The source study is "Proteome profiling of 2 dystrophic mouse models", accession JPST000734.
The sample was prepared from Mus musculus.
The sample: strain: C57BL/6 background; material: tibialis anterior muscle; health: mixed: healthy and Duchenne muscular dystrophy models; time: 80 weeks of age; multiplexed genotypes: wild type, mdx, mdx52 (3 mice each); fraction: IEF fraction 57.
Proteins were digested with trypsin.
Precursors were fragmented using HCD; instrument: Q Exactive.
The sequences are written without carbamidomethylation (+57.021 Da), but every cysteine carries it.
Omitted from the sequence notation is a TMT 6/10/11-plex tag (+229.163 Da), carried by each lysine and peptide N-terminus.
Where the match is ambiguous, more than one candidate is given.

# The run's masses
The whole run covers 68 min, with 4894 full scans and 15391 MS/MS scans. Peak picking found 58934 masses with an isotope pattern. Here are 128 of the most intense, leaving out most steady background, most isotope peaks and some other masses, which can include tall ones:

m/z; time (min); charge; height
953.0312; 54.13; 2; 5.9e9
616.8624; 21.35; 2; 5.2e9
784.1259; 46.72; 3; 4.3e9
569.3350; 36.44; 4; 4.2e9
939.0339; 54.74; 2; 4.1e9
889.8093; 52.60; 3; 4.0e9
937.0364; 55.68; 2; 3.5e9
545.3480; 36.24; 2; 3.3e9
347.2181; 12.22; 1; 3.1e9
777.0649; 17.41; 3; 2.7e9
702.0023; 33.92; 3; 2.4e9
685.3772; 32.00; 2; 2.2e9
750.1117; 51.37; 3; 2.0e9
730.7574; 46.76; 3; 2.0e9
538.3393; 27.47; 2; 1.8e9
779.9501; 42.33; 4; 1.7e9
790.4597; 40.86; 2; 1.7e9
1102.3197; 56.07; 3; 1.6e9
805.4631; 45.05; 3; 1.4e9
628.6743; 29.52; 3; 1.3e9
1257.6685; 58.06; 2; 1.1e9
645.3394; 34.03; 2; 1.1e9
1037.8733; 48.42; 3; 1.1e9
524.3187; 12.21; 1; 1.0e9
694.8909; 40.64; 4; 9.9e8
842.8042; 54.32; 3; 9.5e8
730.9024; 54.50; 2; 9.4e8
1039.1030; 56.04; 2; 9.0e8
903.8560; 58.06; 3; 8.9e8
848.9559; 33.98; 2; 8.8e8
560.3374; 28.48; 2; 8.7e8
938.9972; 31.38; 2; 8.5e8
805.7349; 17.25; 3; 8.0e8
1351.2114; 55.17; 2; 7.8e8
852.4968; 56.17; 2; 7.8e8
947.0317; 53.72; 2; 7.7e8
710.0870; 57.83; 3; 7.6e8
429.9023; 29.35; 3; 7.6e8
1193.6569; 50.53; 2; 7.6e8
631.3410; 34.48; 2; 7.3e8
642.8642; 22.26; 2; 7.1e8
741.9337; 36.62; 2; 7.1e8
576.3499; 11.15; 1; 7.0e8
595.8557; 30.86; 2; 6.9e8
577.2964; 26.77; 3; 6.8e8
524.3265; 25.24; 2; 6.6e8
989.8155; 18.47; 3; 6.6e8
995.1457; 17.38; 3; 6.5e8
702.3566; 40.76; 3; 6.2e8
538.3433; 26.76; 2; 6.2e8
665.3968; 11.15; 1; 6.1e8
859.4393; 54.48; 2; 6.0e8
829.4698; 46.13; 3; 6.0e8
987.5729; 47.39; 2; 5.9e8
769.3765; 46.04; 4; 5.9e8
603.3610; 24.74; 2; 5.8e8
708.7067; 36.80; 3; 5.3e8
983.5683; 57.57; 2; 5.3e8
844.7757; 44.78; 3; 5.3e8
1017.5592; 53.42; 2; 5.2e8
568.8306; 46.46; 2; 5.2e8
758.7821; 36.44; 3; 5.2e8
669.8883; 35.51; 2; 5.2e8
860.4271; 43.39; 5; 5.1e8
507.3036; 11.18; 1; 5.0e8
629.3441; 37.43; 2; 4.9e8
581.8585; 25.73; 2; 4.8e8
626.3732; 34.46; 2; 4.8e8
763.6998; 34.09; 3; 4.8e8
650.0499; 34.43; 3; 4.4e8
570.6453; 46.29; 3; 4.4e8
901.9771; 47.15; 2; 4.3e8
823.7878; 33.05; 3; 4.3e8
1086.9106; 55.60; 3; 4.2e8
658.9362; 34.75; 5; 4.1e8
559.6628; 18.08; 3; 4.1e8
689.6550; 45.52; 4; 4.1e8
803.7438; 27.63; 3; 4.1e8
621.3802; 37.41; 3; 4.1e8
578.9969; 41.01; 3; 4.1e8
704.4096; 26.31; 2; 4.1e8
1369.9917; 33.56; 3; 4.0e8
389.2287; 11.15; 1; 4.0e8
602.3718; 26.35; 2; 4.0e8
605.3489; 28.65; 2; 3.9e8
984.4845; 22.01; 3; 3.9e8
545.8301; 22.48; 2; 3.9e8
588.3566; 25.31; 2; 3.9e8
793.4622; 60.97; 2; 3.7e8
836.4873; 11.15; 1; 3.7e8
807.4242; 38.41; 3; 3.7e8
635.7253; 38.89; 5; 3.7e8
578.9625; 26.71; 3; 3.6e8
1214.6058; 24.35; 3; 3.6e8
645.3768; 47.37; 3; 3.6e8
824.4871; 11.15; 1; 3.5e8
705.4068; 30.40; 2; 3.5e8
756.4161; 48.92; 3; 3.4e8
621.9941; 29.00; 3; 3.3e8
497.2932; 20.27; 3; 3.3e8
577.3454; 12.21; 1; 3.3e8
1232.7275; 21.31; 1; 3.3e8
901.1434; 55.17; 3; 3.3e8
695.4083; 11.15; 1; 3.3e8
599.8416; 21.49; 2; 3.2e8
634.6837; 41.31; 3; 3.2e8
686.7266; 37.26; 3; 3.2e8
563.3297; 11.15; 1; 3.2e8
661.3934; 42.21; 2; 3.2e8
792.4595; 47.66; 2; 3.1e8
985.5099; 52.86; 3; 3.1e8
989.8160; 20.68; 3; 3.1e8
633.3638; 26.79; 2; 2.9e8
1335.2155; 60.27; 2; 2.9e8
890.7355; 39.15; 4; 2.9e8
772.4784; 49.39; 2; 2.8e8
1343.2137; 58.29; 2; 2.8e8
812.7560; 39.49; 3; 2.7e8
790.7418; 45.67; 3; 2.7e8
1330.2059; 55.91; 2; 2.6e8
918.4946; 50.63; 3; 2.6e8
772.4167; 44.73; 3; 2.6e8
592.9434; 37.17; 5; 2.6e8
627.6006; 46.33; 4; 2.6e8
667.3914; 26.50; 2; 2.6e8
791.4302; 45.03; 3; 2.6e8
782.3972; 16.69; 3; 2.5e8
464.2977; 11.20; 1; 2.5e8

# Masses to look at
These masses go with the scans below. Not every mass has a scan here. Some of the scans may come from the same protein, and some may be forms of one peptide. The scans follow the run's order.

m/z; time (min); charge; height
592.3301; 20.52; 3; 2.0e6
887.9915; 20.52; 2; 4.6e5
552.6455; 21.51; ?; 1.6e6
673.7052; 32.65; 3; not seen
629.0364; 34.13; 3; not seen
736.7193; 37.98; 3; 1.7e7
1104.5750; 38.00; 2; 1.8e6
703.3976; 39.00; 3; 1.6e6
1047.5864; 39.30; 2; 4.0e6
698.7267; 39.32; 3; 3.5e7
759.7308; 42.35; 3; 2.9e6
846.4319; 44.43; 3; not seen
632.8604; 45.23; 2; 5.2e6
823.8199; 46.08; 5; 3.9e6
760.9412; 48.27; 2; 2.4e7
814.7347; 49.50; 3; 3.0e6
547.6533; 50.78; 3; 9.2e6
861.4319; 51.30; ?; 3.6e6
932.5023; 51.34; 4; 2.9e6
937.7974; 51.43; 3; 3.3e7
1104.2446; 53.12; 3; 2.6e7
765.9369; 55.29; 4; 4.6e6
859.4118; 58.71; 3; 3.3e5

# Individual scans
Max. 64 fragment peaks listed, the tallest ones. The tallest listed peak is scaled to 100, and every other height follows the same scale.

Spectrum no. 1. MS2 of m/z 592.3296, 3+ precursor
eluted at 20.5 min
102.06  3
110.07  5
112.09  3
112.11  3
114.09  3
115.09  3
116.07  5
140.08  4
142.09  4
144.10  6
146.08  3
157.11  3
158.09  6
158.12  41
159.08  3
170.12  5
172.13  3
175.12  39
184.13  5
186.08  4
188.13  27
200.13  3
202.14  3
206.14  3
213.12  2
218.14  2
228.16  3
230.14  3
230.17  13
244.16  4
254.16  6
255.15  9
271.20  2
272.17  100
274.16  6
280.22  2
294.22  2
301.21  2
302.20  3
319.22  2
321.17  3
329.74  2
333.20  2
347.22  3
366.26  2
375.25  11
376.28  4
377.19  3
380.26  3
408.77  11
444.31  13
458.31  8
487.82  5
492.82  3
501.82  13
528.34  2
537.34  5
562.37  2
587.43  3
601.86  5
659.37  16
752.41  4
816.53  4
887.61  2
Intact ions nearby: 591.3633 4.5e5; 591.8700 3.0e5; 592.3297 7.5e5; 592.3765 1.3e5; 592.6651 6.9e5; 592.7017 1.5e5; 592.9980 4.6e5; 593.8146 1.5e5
First choice: KATGVSAEDADPR, almost certain
Annotated peaks:
m/z 102.06: imm(E)
m/z 112.09: imm(R-NH3)
m/z 157.11: y1-H2O
m/z 158.09: y1-NH3
m/z 159.08: int. TG
m/z 175.12: y1
m/z 230.17: cleaved tag
m/z 254.16: y2-H2O
m/z 255.15: y2-NH3
m/z 272.17: y2
m/z 294.22: b1++
m/z 329.74: b2++
m/z 380.26: b3++
m/z 408.77: b4++
m/z 458.31: b5++
m/z 492.82: b6-H2O++
m/z 501.82: b6++
m/z 528.34: b7-H2O++
m/z 537.34: b7++
m/z 587.43: b1
m/z 601.86: b8++
m/z 659.37: b9++
m/z 752.41: b11++
m/z 816.53: b4

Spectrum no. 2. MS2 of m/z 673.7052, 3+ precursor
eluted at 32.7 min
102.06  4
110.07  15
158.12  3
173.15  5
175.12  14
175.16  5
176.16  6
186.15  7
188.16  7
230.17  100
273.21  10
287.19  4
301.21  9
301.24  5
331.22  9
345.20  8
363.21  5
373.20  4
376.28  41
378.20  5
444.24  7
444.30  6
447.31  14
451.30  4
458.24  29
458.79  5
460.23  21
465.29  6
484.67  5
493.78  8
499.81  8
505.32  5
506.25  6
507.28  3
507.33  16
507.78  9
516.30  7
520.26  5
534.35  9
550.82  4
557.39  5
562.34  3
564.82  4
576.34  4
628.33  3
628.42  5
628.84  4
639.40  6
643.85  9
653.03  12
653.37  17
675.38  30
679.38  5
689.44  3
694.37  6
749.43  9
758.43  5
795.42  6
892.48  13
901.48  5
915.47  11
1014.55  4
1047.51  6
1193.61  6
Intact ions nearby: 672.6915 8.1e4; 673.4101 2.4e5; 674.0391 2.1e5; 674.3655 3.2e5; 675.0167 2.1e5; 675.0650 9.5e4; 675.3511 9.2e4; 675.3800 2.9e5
First choice: ERDGVEVLPTCSAK, almost certain
Annotated peaks:
m/z 102.06: imm(E)
m/z 230.17: cleaved tag
m/z 331.22: a1
m/z 376.28: y1
m/z 447.31: y2
m/z 458.24: b6++
m/z 507.78: b7++
m/z 534.35: y3
m/z 694.37: y4
m/z 795.42: y5
m/z 892.48: y6
m/z 915.47: b6
m/z 1014.55: b7

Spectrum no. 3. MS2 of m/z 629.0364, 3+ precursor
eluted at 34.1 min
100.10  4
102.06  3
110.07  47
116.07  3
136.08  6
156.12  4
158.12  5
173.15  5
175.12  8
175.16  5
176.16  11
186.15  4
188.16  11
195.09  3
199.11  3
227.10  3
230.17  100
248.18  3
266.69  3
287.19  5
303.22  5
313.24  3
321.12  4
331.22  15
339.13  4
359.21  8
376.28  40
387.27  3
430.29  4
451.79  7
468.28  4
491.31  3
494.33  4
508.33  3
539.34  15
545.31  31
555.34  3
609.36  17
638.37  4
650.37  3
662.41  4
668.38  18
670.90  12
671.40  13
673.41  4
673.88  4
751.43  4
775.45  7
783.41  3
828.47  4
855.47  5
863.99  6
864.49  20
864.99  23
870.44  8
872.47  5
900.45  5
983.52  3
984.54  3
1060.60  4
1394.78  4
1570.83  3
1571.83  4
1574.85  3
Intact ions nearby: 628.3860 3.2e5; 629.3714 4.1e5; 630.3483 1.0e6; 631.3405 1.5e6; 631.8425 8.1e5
First choice: TVDKLSDEYK, almost certain
Annotated peaks:
m/z 102.06: imm(E)
m/z 136.08: imm(Y)
m/z 230.17: cleaved tag
m/z 303.22: a1
m/z 331.22: b1
m/z 376.28: y1
m/z 430.29: b2
m/z 451.79: b4++
m/z 508.33: b5++
m/z 539.34: y2
m/z 545.31: b3
m/z 609.36: b7++
m/z 650.37: y3-H2O
m/z 668.38: y3
m/z 670.90: y7++
m/z 671.40: y7++ iso1
m/z 673.41: int. DKLS
m/z 673.88: b8++
m/z 783.41: y4
m/z 870.44: y5
m/z 983.52: y6

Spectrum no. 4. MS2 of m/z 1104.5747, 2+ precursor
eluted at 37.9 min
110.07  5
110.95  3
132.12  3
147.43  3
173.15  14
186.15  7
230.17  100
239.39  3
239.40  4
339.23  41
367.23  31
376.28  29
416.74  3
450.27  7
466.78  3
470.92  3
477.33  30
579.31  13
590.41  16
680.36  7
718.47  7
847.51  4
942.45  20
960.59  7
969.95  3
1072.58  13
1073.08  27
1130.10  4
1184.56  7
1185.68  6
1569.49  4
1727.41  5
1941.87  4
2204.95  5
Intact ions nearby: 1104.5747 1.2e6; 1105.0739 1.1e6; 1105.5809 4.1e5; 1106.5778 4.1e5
First choice: HM[+15.9949]ETFDQNIEQITK, almost certain
Annotated peaks:
m/z 110.07: imm(H)
m/z 230.17: cleaved tag
m/z 339.23: a1
m/z 367.23: b1
m/z 376.28: y1
m/z 450.27: b2-CH4SO
m/z 477.33: y2
m/z 579.31: b3-CH4SO
m/z 590.41: y3
m/z 680.36: b4-CH4SO
m/z 718.47: y4
m/z 847.51: y5
m/z 942.45: b6-CH4SO
m/z 960.59: y6
m/z 1072.58: p-CH4SO++
m/z 1073.08: p-CH4SO++ iso1
m/z 1184.56: b8-CH4SO
m/z 1185.68: y8-NH3

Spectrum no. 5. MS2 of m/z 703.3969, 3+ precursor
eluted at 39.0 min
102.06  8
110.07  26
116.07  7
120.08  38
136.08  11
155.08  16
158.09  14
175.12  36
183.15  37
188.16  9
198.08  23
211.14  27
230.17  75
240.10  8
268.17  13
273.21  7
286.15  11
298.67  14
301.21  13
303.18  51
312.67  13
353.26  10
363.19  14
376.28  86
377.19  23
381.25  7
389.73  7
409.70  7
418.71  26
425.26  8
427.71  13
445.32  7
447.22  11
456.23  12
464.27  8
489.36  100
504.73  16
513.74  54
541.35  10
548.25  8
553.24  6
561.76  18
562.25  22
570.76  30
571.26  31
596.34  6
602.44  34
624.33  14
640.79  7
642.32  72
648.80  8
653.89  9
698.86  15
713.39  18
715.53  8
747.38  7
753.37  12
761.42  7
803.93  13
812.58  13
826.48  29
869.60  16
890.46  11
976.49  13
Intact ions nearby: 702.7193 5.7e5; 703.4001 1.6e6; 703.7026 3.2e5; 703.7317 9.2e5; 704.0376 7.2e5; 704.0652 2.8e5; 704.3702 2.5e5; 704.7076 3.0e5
First choice: HNE[+14.0157]ETGDNVGPLIIK, more likely than not
Annotated peaks:
m/z 102.06: imm(E)
m/z 110.07: imm(H)
m/z 155.08: int. GP
m/z 183.15: int. PL-CO
m/z 211.14: int. PL
m/z 230.17: cleaved tag
m/z 268.17: int. GPL
m/z 312.67: b3++
m/z 376.28: y1
m/z 377.19: b4++
m/z 418.71: b5-H2O++
m/z 427.71: b5++
m/z 447.22: b6-H2O++
m/z 456.23: b6++
m/z 489.36: y2
m/z 504.73: b7-H2O++
m/z 513.74: b7++
m/z 561.76: b8-H2O++
m/z 562.25: b8-NH3++
m/z 570.76: b8++
m/z 571.26: b8++ iso1
m/z 596.34: a3
m/z 602.44: y3
m/z 624.33: b3
m/z 648.80: b10++
m/z 715.53: y4
m/z 753.37: b4
m/z 812.58: y5
m/z 869.60: y6

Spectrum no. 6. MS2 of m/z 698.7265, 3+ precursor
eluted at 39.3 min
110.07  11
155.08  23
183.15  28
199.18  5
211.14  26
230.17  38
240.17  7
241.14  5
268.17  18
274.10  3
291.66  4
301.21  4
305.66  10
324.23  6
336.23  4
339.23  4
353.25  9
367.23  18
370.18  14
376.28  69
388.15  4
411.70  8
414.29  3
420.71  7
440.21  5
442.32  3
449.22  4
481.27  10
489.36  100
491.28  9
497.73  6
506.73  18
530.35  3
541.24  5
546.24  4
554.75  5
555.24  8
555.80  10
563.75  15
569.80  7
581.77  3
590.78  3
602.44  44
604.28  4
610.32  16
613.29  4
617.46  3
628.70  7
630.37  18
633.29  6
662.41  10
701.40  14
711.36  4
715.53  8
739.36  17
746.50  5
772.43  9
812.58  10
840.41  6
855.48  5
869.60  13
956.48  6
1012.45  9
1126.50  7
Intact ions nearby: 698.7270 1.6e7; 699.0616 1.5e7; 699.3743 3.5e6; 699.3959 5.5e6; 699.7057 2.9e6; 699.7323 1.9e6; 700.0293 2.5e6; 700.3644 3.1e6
First choice: HNEETGDNVGPLIIK, almost certain
Annotated peaks:
m/z 110.07: imm(H)
m/z 155.08: int. GP
m/z 183.15: int. PL-CO
m/z 211.14: int. PL
m/z 230.17: cleaved tag
m/z 241.14: b2++
m/z 268.17: int. GPL
m/z 274.10: int. TGD
m/z 305.66: b3++
m/z 324.23: int. PLI
m/z 339.23: a1
m/z 367.23: b1
m/z 370.18: b4++
m/z 376.28: y1
m/z 388.15: int. TGDN
m/z 411.70: b5-H2O++
m/z 420.71: b5++
m/z 440.21: b6-H2O++
m/z 449.22: b6++
m/z 481.27: b2
m/z 489.36: y2
m/z 497.73: b7-H2O++
m/z 506.73: b7++
m/z 554.75: b8-H2O++
m/z 555.24: b8-NH3++
m/z 563.75: b8++
m/z 602.44: y3
m/z 604.28: b9-H2O++
m/z 610.32: b3
m/z 613.29: b9++
m/z 633.29: b10-NH3++
m/z 711.36: a4
m/z 715.53: y4
m/z 739.36: b4
m/z 812.58: y5
m/z 840.41: b5
m/z 869.60: y6
m/z 1012.45: b7
m/z 1126.50: b8

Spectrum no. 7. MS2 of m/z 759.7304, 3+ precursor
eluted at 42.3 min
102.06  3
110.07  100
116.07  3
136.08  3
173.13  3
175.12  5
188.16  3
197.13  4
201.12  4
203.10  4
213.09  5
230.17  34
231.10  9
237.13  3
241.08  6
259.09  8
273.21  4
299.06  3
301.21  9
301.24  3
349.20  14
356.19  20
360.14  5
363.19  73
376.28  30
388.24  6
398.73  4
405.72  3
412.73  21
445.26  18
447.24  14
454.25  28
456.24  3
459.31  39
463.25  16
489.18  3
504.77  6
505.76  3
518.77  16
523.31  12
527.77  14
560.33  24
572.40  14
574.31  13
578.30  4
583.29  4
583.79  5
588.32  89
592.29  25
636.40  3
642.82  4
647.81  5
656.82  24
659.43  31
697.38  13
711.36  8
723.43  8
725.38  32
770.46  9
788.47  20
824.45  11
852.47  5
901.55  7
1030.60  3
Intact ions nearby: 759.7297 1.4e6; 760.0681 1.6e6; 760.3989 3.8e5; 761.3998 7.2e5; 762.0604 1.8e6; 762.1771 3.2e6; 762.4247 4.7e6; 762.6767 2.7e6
First choice: ASGE[+14.0157]HVTEEEIESLM[+15.9949]K, highly likely
Annotated peaks:
m/z 102.06: imm(E)
m/z 110.07: imm(H)
m/z 173.13: int. VT-CO
m/z 201.12: int. VT
m/z 203.10: int. TE-CO
m/z 213.09: int. TE-H2O
m/z 230.17: cleaved tag
m/z 231.10: int. TE
m/z 237.13: int. HV
m/z 241.08: int. EE-H2O
m/z 259.09: int. EE
m/z 273.21: a1
m/z 301.21: b1
m/z 360.14: int. TEE
m/z 363.19: b5++
m/z 376.28: y1
m/z 388.24: b2
m/z 412.73: b6++
m/z 445.26: b3
m/z 454.25: b7-H2O++
m/z 459.31: y2-CH4SO
m/z 463.25: b7++
m/z 489.18: int. TEEE
m/z 518.77: b8-H2O++
m/z 523.31: y2
m/z 527.77: b8++
m/z 560.33: a4
m/z 572.40: y3-CH4SO
m/z 583.29: b9-H2O++
m/z 583.79: b9-H2O++ iso1
m/z 588.32: b4
m/z 592.29: b9++
m/z 636.40: y3
m/z 647.81: b10-H2O++
m/z 656.82: b10++
m/z 659.43: y4-CH4SO
m/z 697.38: a5
m/z 723.43: y4
m/z 725.38: b5
m/z 788.47: y5-CH4SO
m/z 824.45: b6
m/z 852.47: y5
m/z 901.55: y6-CH4SO
m/z 1030.60: y7-CH4SO

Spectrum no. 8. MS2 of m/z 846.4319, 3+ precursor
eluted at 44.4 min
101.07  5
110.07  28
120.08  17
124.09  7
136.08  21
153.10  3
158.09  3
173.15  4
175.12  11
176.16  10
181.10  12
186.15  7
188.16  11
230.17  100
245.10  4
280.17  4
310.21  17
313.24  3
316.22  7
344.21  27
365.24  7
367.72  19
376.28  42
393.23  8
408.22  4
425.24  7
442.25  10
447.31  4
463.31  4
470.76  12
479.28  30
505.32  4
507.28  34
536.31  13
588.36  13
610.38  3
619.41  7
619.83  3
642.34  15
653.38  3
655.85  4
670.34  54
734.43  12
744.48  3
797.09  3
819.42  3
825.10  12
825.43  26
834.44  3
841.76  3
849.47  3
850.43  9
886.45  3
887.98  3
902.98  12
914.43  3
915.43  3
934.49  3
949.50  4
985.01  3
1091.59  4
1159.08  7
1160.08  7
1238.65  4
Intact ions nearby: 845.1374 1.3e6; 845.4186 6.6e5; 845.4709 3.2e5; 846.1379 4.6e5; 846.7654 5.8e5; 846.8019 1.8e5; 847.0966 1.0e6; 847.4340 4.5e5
First choice: NYYPM[+15.9949]VQSAFIEDDKSR, almost certain
Annotated peaks:
m/z 101.07: imm(Q)
m/z 120.08: imm(F)
m/z 136.08: imm(Y)
m/z 158.09: y1-NH3
m/z 175.12: y1
m/z 230.17: cleaved tag
m/z 245.10: int. PM[+15.9949]
m/z 310.21: y3++
m/z 316.22: a1
m/z 344.21: b1
m/z 367.72: y4++
m/z 425.24: y5++
m/z 479.28: a2
m/z 507.28: b2
m/z 619.41: y3
m/z 619.83: y8++
m/z 642.34: a3
m/z 670.34: b3
m/z 734.43: y4
m/z 825.10: p-CH4SO+++
m/z 825.43: p-CH4SO+++ iso1
m/z 849.47: y5
m/z 850.43: b5-CH4SO
m/z 914.43: b5
m/z 934.49: y14++
m/z 949.50: b6-CH4SO
m/z 1091.59: y7
m/z 1238.65: y8

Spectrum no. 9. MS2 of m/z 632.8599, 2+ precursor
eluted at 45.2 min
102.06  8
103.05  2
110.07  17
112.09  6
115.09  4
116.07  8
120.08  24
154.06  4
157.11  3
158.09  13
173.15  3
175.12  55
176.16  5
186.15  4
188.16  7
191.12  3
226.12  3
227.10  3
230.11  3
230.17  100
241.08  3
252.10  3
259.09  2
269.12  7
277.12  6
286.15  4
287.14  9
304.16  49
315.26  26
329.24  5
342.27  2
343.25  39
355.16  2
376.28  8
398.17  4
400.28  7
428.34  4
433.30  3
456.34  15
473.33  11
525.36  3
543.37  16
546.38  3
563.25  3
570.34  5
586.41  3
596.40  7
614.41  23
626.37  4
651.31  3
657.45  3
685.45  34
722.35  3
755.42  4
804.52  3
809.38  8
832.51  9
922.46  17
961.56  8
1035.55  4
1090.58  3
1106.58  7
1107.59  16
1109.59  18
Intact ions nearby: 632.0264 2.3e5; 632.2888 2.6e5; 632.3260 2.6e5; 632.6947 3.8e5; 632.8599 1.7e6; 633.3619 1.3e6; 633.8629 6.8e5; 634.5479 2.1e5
First choice: IISAAFEER, almost certain
Annotated peaks:
m/z 102.06: imm(E)
m/z 112.09: imm(R-NH3)
m/z 120.08: imm(F)
m/z 157.11: y1-H2O
m/z 158.09: y1-NH3
m/z 175.12: y1
m/z 230.11: int. SAA
m/z 230.17: cleaved tag
m/z 241.08: int. EE-H2O
m/z 259.09: int. EE
m/z 277.12: int. FE
m/z 286.15: y2-H2O
m/z 287.14: y2-NH3
m/z 304.16: y2
m/z 315.26: a1
m/z 343.25: b1
m/z 428.34: a2
m/z 456.34: b2
m/z 525.36: b3-H2O
m/z 543.37: b3
m/z 563.25: y4-NH3
m/z 586.41: a4
m/z 596.40: b4-H2O
m/z 614.41: b4
m/z 651.31: y5
m/z 657.45: a5
m/z 685.45: b5
m/z 722.35: y6
m/z 804.52: a6
m/z 809.38: y7
m/z 832.51: b6
m/z 922.46: y8
m/z 961.56: b7

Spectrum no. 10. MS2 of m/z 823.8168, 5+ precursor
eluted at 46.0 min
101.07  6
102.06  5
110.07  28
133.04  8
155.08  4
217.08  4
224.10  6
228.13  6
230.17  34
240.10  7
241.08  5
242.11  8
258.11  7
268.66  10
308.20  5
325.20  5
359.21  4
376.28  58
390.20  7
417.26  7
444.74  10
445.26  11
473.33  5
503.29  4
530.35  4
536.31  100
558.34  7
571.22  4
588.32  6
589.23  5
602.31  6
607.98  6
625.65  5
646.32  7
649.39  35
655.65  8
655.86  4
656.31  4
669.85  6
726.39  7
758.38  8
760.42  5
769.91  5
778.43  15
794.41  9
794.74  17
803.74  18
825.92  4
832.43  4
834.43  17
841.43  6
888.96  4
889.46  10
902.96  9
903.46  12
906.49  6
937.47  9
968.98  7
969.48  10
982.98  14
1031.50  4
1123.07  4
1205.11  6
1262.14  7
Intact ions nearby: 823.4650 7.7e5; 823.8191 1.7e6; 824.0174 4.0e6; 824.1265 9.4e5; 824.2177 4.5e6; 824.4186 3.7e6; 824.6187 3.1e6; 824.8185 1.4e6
First choice: ESEKENYLSEHCPPLHIPGSMSEVQELCK, almost certain
Annotated peaks:
m/z 101.07: imm(Q)
m/z 102.06: imm(E)
m/z 110.07: imm(H)
m/z 133.04: imm(C(cam))
m/z 155.08: int. PG
m/z 217.08: int. SE
m/z 224.10: int. PGS-H2O
m/z 228.13: int. VQ
m/z 230.17: cleaved tag
m/z 240.10: int. QE-H2O
m/z 242.11: int. PGS
m/z 258.11: int. QE
m/z 268.66: y2++
m/z 308.20: int. PPL
m/z 325.20: y3++
m/z 359.21: b1
m/z 376.28: y1
m/z 444.74: y5-H2O++
m/z 445.26: int. PPLH
m/z 503.29: y6++
m/z 536.31: y2
m/z 558.34: int. PPLHI
m/z 588.32: b6++
m/z 589.23: int. PGSMSE
m/z 602.31: b11+++
m/z 649.39: y3
m/z 655.65: b12+++
m/z 669.85: b7++
m/z 726.39: b8++
m/z 760.42: y4-H2O
m/z 769.91: b9++
m/z 778.43: y4
m/z 803.74: b16+++
m/z 825.92: b10-NH3++
m/z 834.43: b10++
m/z 841.43: b17+++
m/z 889.46: y5-NH3
m/z 902.96: b11++
m/z 903.46: b11++ iso1
m/z 906.49: y5
m/z 982.98: b12++
m/z 1031.50: b13++
m/z 1205.11: b16++

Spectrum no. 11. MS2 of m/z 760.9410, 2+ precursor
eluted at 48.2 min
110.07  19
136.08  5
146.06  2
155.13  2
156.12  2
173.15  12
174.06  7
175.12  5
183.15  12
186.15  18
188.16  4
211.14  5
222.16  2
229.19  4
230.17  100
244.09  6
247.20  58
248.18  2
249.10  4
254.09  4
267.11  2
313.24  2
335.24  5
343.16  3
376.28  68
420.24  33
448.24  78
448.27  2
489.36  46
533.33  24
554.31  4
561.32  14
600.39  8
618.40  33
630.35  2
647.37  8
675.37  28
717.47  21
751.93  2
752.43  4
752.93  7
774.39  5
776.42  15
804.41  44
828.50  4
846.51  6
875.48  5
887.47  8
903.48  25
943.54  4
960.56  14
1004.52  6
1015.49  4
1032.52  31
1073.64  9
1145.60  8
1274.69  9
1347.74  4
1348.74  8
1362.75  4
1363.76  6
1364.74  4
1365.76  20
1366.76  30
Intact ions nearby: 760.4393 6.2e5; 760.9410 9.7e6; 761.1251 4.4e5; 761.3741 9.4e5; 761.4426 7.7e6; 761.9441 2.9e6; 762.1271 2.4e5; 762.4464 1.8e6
First choice: W[+31.9898]LNEVELK, highly likely
Annotated peaks:
m/z 230.17: cleaved tag
m/z 244.09: int. NE
m/z 343.16: int. NEV
m/z 376.28: y1
m/z 420.24: a1
m/z 448.24: b1
m/z 489.36: y2
m/z 533.33: a2
m/z 561.32: b2
m/z 600.39: y3-H2O
m/z 618.40: y3
m/z 647.37: a3
m/z 675.37: b3
m/z 717.47: y4
m/z 751.93: p-H2O++
m/z 752.43: p-NH3++
m/z 752.93: p-NH3++ iso1
m/z 776.42: a4
m/z 804.41: b4
m/z 828.50: y5-H2O
m/z 846.51: y5
m/z 875.48: a5
m/z 903.48: b5
m/z 943.54: y6-NH3
m/z 960.56: y6
m/z 1004.52: a6
m/z 1015.49: b6-NH3
m/z 1032.52: b6
m/z 1073.64: y7
m/z 1145.60: b7

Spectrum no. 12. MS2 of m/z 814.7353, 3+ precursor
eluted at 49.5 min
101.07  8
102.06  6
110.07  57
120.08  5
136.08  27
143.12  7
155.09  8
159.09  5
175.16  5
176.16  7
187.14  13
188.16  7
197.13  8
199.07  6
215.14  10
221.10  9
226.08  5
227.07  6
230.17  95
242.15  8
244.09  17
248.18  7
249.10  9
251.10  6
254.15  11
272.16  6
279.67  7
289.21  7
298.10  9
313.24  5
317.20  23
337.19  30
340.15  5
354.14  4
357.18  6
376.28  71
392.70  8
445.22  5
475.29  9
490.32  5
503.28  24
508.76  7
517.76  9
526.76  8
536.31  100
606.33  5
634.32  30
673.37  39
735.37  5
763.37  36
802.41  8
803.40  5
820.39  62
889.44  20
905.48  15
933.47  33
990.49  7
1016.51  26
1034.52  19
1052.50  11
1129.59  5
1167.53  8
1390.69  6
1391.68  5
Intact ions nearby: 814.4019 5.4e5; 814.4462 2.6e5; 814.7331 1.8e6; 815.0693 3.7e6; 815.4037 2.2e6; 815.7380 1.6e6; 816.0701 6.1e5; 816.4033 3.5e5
First choice: SWMEGLTLQDYSEHCK, almost certain
Annotated peaks:
m/z 101.07: imm(Q)
m/z 102.06: imm(E)
m/z 110.07: imm(H)
m/z 136.08: imm(Y)
m/z 159.09: imm(W)
m/z 187.14: int. LT-CO
m/z 197.13: int. LT-H2O
m/z 215.14: int. LT
m/z 230.17: cleaved tag
m/z 242.15: int. LQ
m/z 244.09: int. QD
m/z 251.10: int. YS
m/z 254.15: int. GLT-H2O
m/z 272.16: int. GLT
m/z 289.21: a1
m/z 298.10: int. HC
m/z 317.20: b1
m/z 337.19: y3++
m/z 354.14: int. SEH
m/z 357.18: int. LQD
m/z 376.28: y1
m/z 392.70: y4-H2O++
m/z 445.22: y5++
m/z 475.29: a2
m/z 503.28: b2
m/z 526.76: y6++
m/z 536.31: y2
m/z 606.33: a3
m/z 634.32: b3
m/z 673.37: y3
m/z 735.37: a4
m/z 763.37: b4
m/z 802.41: y4
m/z 820.39: b5
m/z 889.44: y5
m/z 905.48: a6
m/z 933.47: b6
m/z 1016.51: b7-H2O
m/z 1034.52: b7
m/z 1052.50: y6
m/z 1129.59: b8-H2O
m/z 1167.53: y7
m/z 1390.69: b10

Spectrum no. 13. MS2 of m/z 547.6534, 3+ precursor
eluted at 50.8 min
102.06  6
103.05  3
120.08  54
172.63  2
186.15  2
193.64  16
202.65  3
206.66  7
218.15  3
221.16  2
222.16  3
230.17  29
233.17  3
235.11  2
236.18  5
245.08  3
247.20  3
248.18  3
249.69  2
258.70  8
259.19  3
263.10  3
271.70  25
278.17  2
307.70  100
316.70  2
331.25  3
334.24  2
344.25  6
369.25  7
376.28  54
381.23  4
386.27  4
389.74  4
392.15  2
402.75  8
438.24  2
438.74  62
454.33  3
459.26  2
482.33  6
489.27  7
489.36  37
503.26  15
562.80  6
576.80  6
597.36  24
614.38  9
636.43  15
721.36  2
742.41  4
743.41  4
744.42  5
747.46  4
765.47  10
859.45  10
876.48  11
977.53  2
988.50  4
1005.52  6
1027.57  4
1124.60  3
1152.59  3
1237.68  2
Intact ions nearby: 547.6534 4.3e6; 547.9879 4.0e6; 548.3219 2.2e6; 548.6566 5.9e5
First choice: RIDFDEFLK, almost certain
Annotated peaks:
m/z 102.06: imm(E)
m/z 120.08: imm(F)
m/z 193.64: b1++
m/z 230.17: cleaved tag
m/z 235.11: int. DF-CO
m/z 245.08: int. DE
m/z 263.10: int. DF
m/z 307.70: b3++
m/z 376.28: y1
m/z 381.23: b4++
m/z 386.27: b1
m/z 392.15: int. FDE
m/z 438.74: b5++
m/z 482.33: b2-NH3
m/z 489.36: y2
m/z 503.26: b6++
m/z 562.80: y7-H2O++
m/z 576.80: b7++
m/z 597.36: b3-NH3
m/z 614.38: b3
m/z 636.43: y3
m/z 744.42: b4-NH3
m/z 747.46: y4-H2O
m/z 765.47: y4
m/z 859.45: b5-NH3
m/z 876.48: b5
m/z 977.53: a6
m/z 988.50: b6-NH3
m/z 1005.52: b6
m/z 1027.57: y6
m/z 1124.60: a7
m/z 1152.59: b7
m/z 1237.68: y8-H2O

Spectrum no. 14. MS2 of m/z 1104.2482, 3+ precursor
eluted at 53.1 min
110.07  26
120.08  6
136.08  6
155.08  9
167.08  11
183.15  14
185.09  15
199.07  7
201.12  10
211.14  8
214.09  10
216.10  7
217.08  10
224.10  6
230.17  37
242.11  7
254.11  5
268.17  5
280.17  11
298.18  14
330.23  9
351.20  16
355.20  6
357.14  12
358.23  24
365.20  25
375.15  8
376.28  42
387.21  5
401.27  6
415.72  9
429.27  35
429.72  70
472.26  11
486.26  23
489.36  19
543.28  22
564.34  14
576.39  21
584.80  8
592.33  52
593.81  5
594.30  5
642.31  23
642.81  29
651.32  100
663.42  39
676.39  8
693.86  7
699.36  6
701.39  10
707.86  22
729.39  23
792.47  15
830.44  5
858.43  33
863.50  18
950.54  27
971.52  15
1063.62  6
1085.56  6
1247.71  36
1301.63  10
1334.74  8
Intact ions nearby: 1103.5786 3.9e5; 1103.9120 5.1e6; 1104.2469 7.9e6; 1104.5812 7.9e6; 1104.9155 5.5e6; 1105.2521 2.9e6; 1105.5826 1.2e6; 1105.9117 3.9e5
First choice: QAYHEINTDLFM[+15.9949]GPLSPSLSAESSLK selected as M+1, highly likely / QAYHEINTDLFMGP[+15.9949]LSPSLSAESSLK selected as M+1, less likely
Annotated peaks, assuming the first:
m/z 110.07: imm(H)
m/z 120.08: imm(F)
m/z 136.08: imm(Y)
m/z 155.08: int. GP
m/z 167.08: int. SP-H2O
m/z 183.15: int. PL-CO
m/z 185.09: int. SP
m/z 199.07: int. TD-H2O
m/z 201.12: int. LS
m/z 211.14: int. PL
m/z 216.10: int. NT
m/z 217.08: int. TD
m/z 230.17: cleaved tag
m/z 268.17: int. GPL
m/z 280.17: int. PLS-H2O
m/z 298.18: int. PLS
m/z 330.23: a1
m/z 355.20: int. GPLS
m/z 358.23: b1
m/z 365.20: b4++
m/z 375.15: int. SAES
m/z 376.28: y1
m/z 401.27: a2
m/z 429.27: b2
m/z 429.72: b5++
m/z 486.26: b6++
m/z 489.36: y2
m/z 543.28: b7++
m/z 564.34: a3
m/z 576.39: y3
m/z 584.80: b8-H2O++
m/z 592.33: b3
m/z 593.81: b8++
m/z 642.31: b9-H2O++
m/z 642.81: b9-NH3++
m/z 651.32: b9++
m/z 663.42: y4
m/z 701.39: a4
m/z 707.86: b10++
m/z 729.39: b4
m/z 792.47: y5
m/z 830.44: a5
m/z 858.43: b5
m/z 863.50: y6
m/z 950.54: y7
m/z 971.52: b6
m/z 1063.62: y8
m/z 1085.56: b7
m/z 1247.71: y10
m/z 1301.63: b9
m/z 1334.74: y11

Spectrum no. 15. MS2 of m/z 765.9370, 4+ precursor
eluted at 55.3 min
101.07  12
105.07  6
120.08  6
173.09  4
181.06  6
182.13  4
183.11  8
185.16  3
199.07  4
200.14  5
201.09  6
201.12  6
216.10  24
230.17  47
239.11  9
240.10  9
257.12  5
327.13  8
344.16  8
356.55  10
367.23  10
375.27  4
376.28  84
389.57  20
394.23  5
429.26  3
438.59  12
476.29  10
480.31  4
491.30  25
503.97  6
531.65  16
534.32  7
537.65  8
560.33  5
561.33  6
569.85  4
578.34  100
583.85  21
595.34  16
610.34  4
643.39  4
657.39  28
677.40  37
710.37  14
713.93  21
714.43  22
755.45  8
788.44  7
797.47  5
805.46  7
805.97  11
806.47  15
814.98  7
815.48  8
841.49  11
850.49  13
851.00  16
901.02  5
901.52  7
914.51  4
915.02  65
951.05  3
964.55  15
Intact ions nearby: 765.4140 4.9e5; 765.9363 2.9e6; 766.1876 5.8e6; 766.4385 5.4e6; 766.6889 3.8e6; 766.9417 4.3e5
First choice: HIDDKVFLTTAEVISQQVSDK, almost certain
Annotated peaks:
m/z 101.07: imm(Q)
m/z 120.08: imm(F)
m/z 173.09: int. TA
m/z 183.11: int. IS-H2O
m/z 201.09: int. AE
m/z 201.12: int. IS
m/z 216.10: int. SQ
m/z 230.17: cleaved tag
m/z 257.12: int. QQ
m/z 344.16: int. SQQ
m/z 356.55: b5+++
m/z 367.23: b1
m/z 376.28: y1
m/z 389.57: b6+++
m/z 394.23: y5-H2O++
m/z 438.59: b7+++
m/z 476.29: b8+++
m/z 480.31: b2
m/z 491.30: y2
m/z 534.32: b5++
m/z 560.33: y3-H2O
m/z 578.34: y3
m/z 583.85: b6++
m/z 595.34: b3
m/z 610.34: b12+++
m/z 657.39: b7++
m/z 677.40: y4
m/z 710.37: b4
m/z 713.93: b8++
m/z 714.43: b8++ iso1
m/z 755.45: b9-H2O++
m/z 788.44: y5-NH3
m/z 805.46: y5
m/z 805.97: b10-H2O++
m/z 806.47: b10-H2O++ iso1
m/z 814.98: b10++
m/z 815.48: b10++ iso1
m/z 841.49: b11-H2O++
m/z 850.49: b11++
m/z 851.00: b11++ iso1
m/z 915.02: b12++
m/z 964.55: b13++

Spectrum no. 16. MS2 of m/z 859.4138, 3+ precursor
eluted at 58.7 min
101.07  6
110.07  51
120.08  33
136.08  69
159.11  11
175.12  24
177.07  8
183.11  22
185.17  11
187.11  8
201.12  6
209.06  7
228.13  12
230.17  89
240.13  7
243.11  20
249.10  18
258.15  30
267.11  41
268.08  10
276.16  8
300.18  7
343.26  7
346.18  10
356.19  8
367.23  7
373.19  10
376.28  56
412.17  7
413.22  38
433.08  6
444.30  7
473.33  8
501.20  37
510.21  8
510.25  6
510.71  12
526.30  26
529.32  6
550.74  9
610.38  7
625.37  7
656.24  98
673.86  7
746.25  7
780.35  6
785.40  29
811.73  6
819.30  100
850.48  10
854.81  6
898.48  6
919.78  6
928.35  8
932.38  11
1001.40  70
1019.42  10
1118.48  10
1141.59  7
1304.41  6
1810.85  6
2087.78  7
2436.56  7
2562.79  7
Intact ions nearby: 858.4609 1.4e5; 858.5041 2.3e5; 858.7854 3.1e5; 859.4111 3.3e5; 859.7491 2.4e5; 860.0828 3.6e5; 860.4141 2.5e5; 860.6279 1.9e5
First choice: no peptide assigned

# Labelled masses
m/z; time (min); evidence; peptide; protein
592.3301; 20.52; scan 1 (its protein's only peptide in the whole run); KATGVSAEDADPR; Oxr1 (rests on one peptide)
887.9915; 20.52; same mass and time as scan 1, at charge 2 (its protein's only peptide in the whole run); KATGVSAEDADPR; Oxr1 (rests on one peptide)
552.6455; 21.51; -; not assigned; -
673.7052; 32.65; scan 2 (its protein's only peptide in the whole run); ERDGVEVLPTCSAK; Tacc2 (rests on one peptide)
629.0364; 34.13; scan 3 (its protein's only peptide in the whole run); TVDKLSDEYK; Cebpb (rests on one peptide)
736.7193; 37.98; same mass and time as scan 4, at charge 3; HM[+15.9949]ETFDQNIEQITK; Dmd
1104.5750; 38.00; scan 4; HM[+15.9949]ETFDQNIEQITK; Dmd
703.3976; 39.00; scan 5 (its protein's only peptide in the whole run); HNE[+14.0157]ETGDNVGPLIIK (uncertain); Cisd1, if the peptide is right (rests on one peptide)
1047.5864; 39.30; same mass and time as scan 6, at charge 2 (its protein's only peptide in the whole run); HNEETGDNVGPLIIK; Cisd1 (rests on one peptide)
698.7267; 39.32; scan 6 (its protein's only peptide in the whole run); HNEETGDNVGPLIIK; Cisd1 (rests on one peptide)
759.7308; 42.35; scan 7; ASGE[+14.0157]HVTEEEIESLM[+15.9949]K; Tnnc2
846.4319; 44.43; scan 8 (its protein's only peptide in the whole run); NYYPM[+15.9949]VQSAFIEDDKSR; Man2b2 (rests on one peptide)
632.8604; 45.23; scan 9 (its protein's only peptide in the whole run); IISAAFEER; Vps33a (rests on one peptide)
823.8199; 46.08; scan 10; ESEKENYLSEHCPPLHIPGSMSEVQELCK; Tnni2
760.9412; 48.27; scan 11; W[+31.9898]LNEVELK; Dmd
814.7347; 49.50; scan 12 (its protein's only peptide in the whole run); SWMEGLTLQDYSEHCK; Psmd14 (rests on one peptide)
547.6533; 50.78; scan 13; RIDFDEFLK; Tnnc2
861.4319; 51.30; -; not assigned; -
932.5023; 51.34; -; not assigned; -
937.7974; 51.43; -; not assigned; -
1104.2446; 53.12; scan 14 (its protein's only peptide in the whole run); QAYHEINTDLFM[+15.9949]GPLSPSLSAESSLK selected as M+1 (site uncertain); Ppp1r3a (rests on one peptide)
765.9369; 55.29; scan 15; HIDDKVFLTTAEVISQQVSDK; Me1
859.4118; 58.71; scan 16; not assigned; -

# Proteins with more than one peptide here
- Scans 4 and 11: 2 peptides of Dystrophin (Dmd, P11531). These scans cover residues 1283-1290 and 1682-1695 of its 3678 residues.
- Scans 7 and 13: 2 peptides of Troponin C, skeletal muscle (Tnnc2, P20801). These scans cover residues 122-137 and 146-154 of its 160 residues.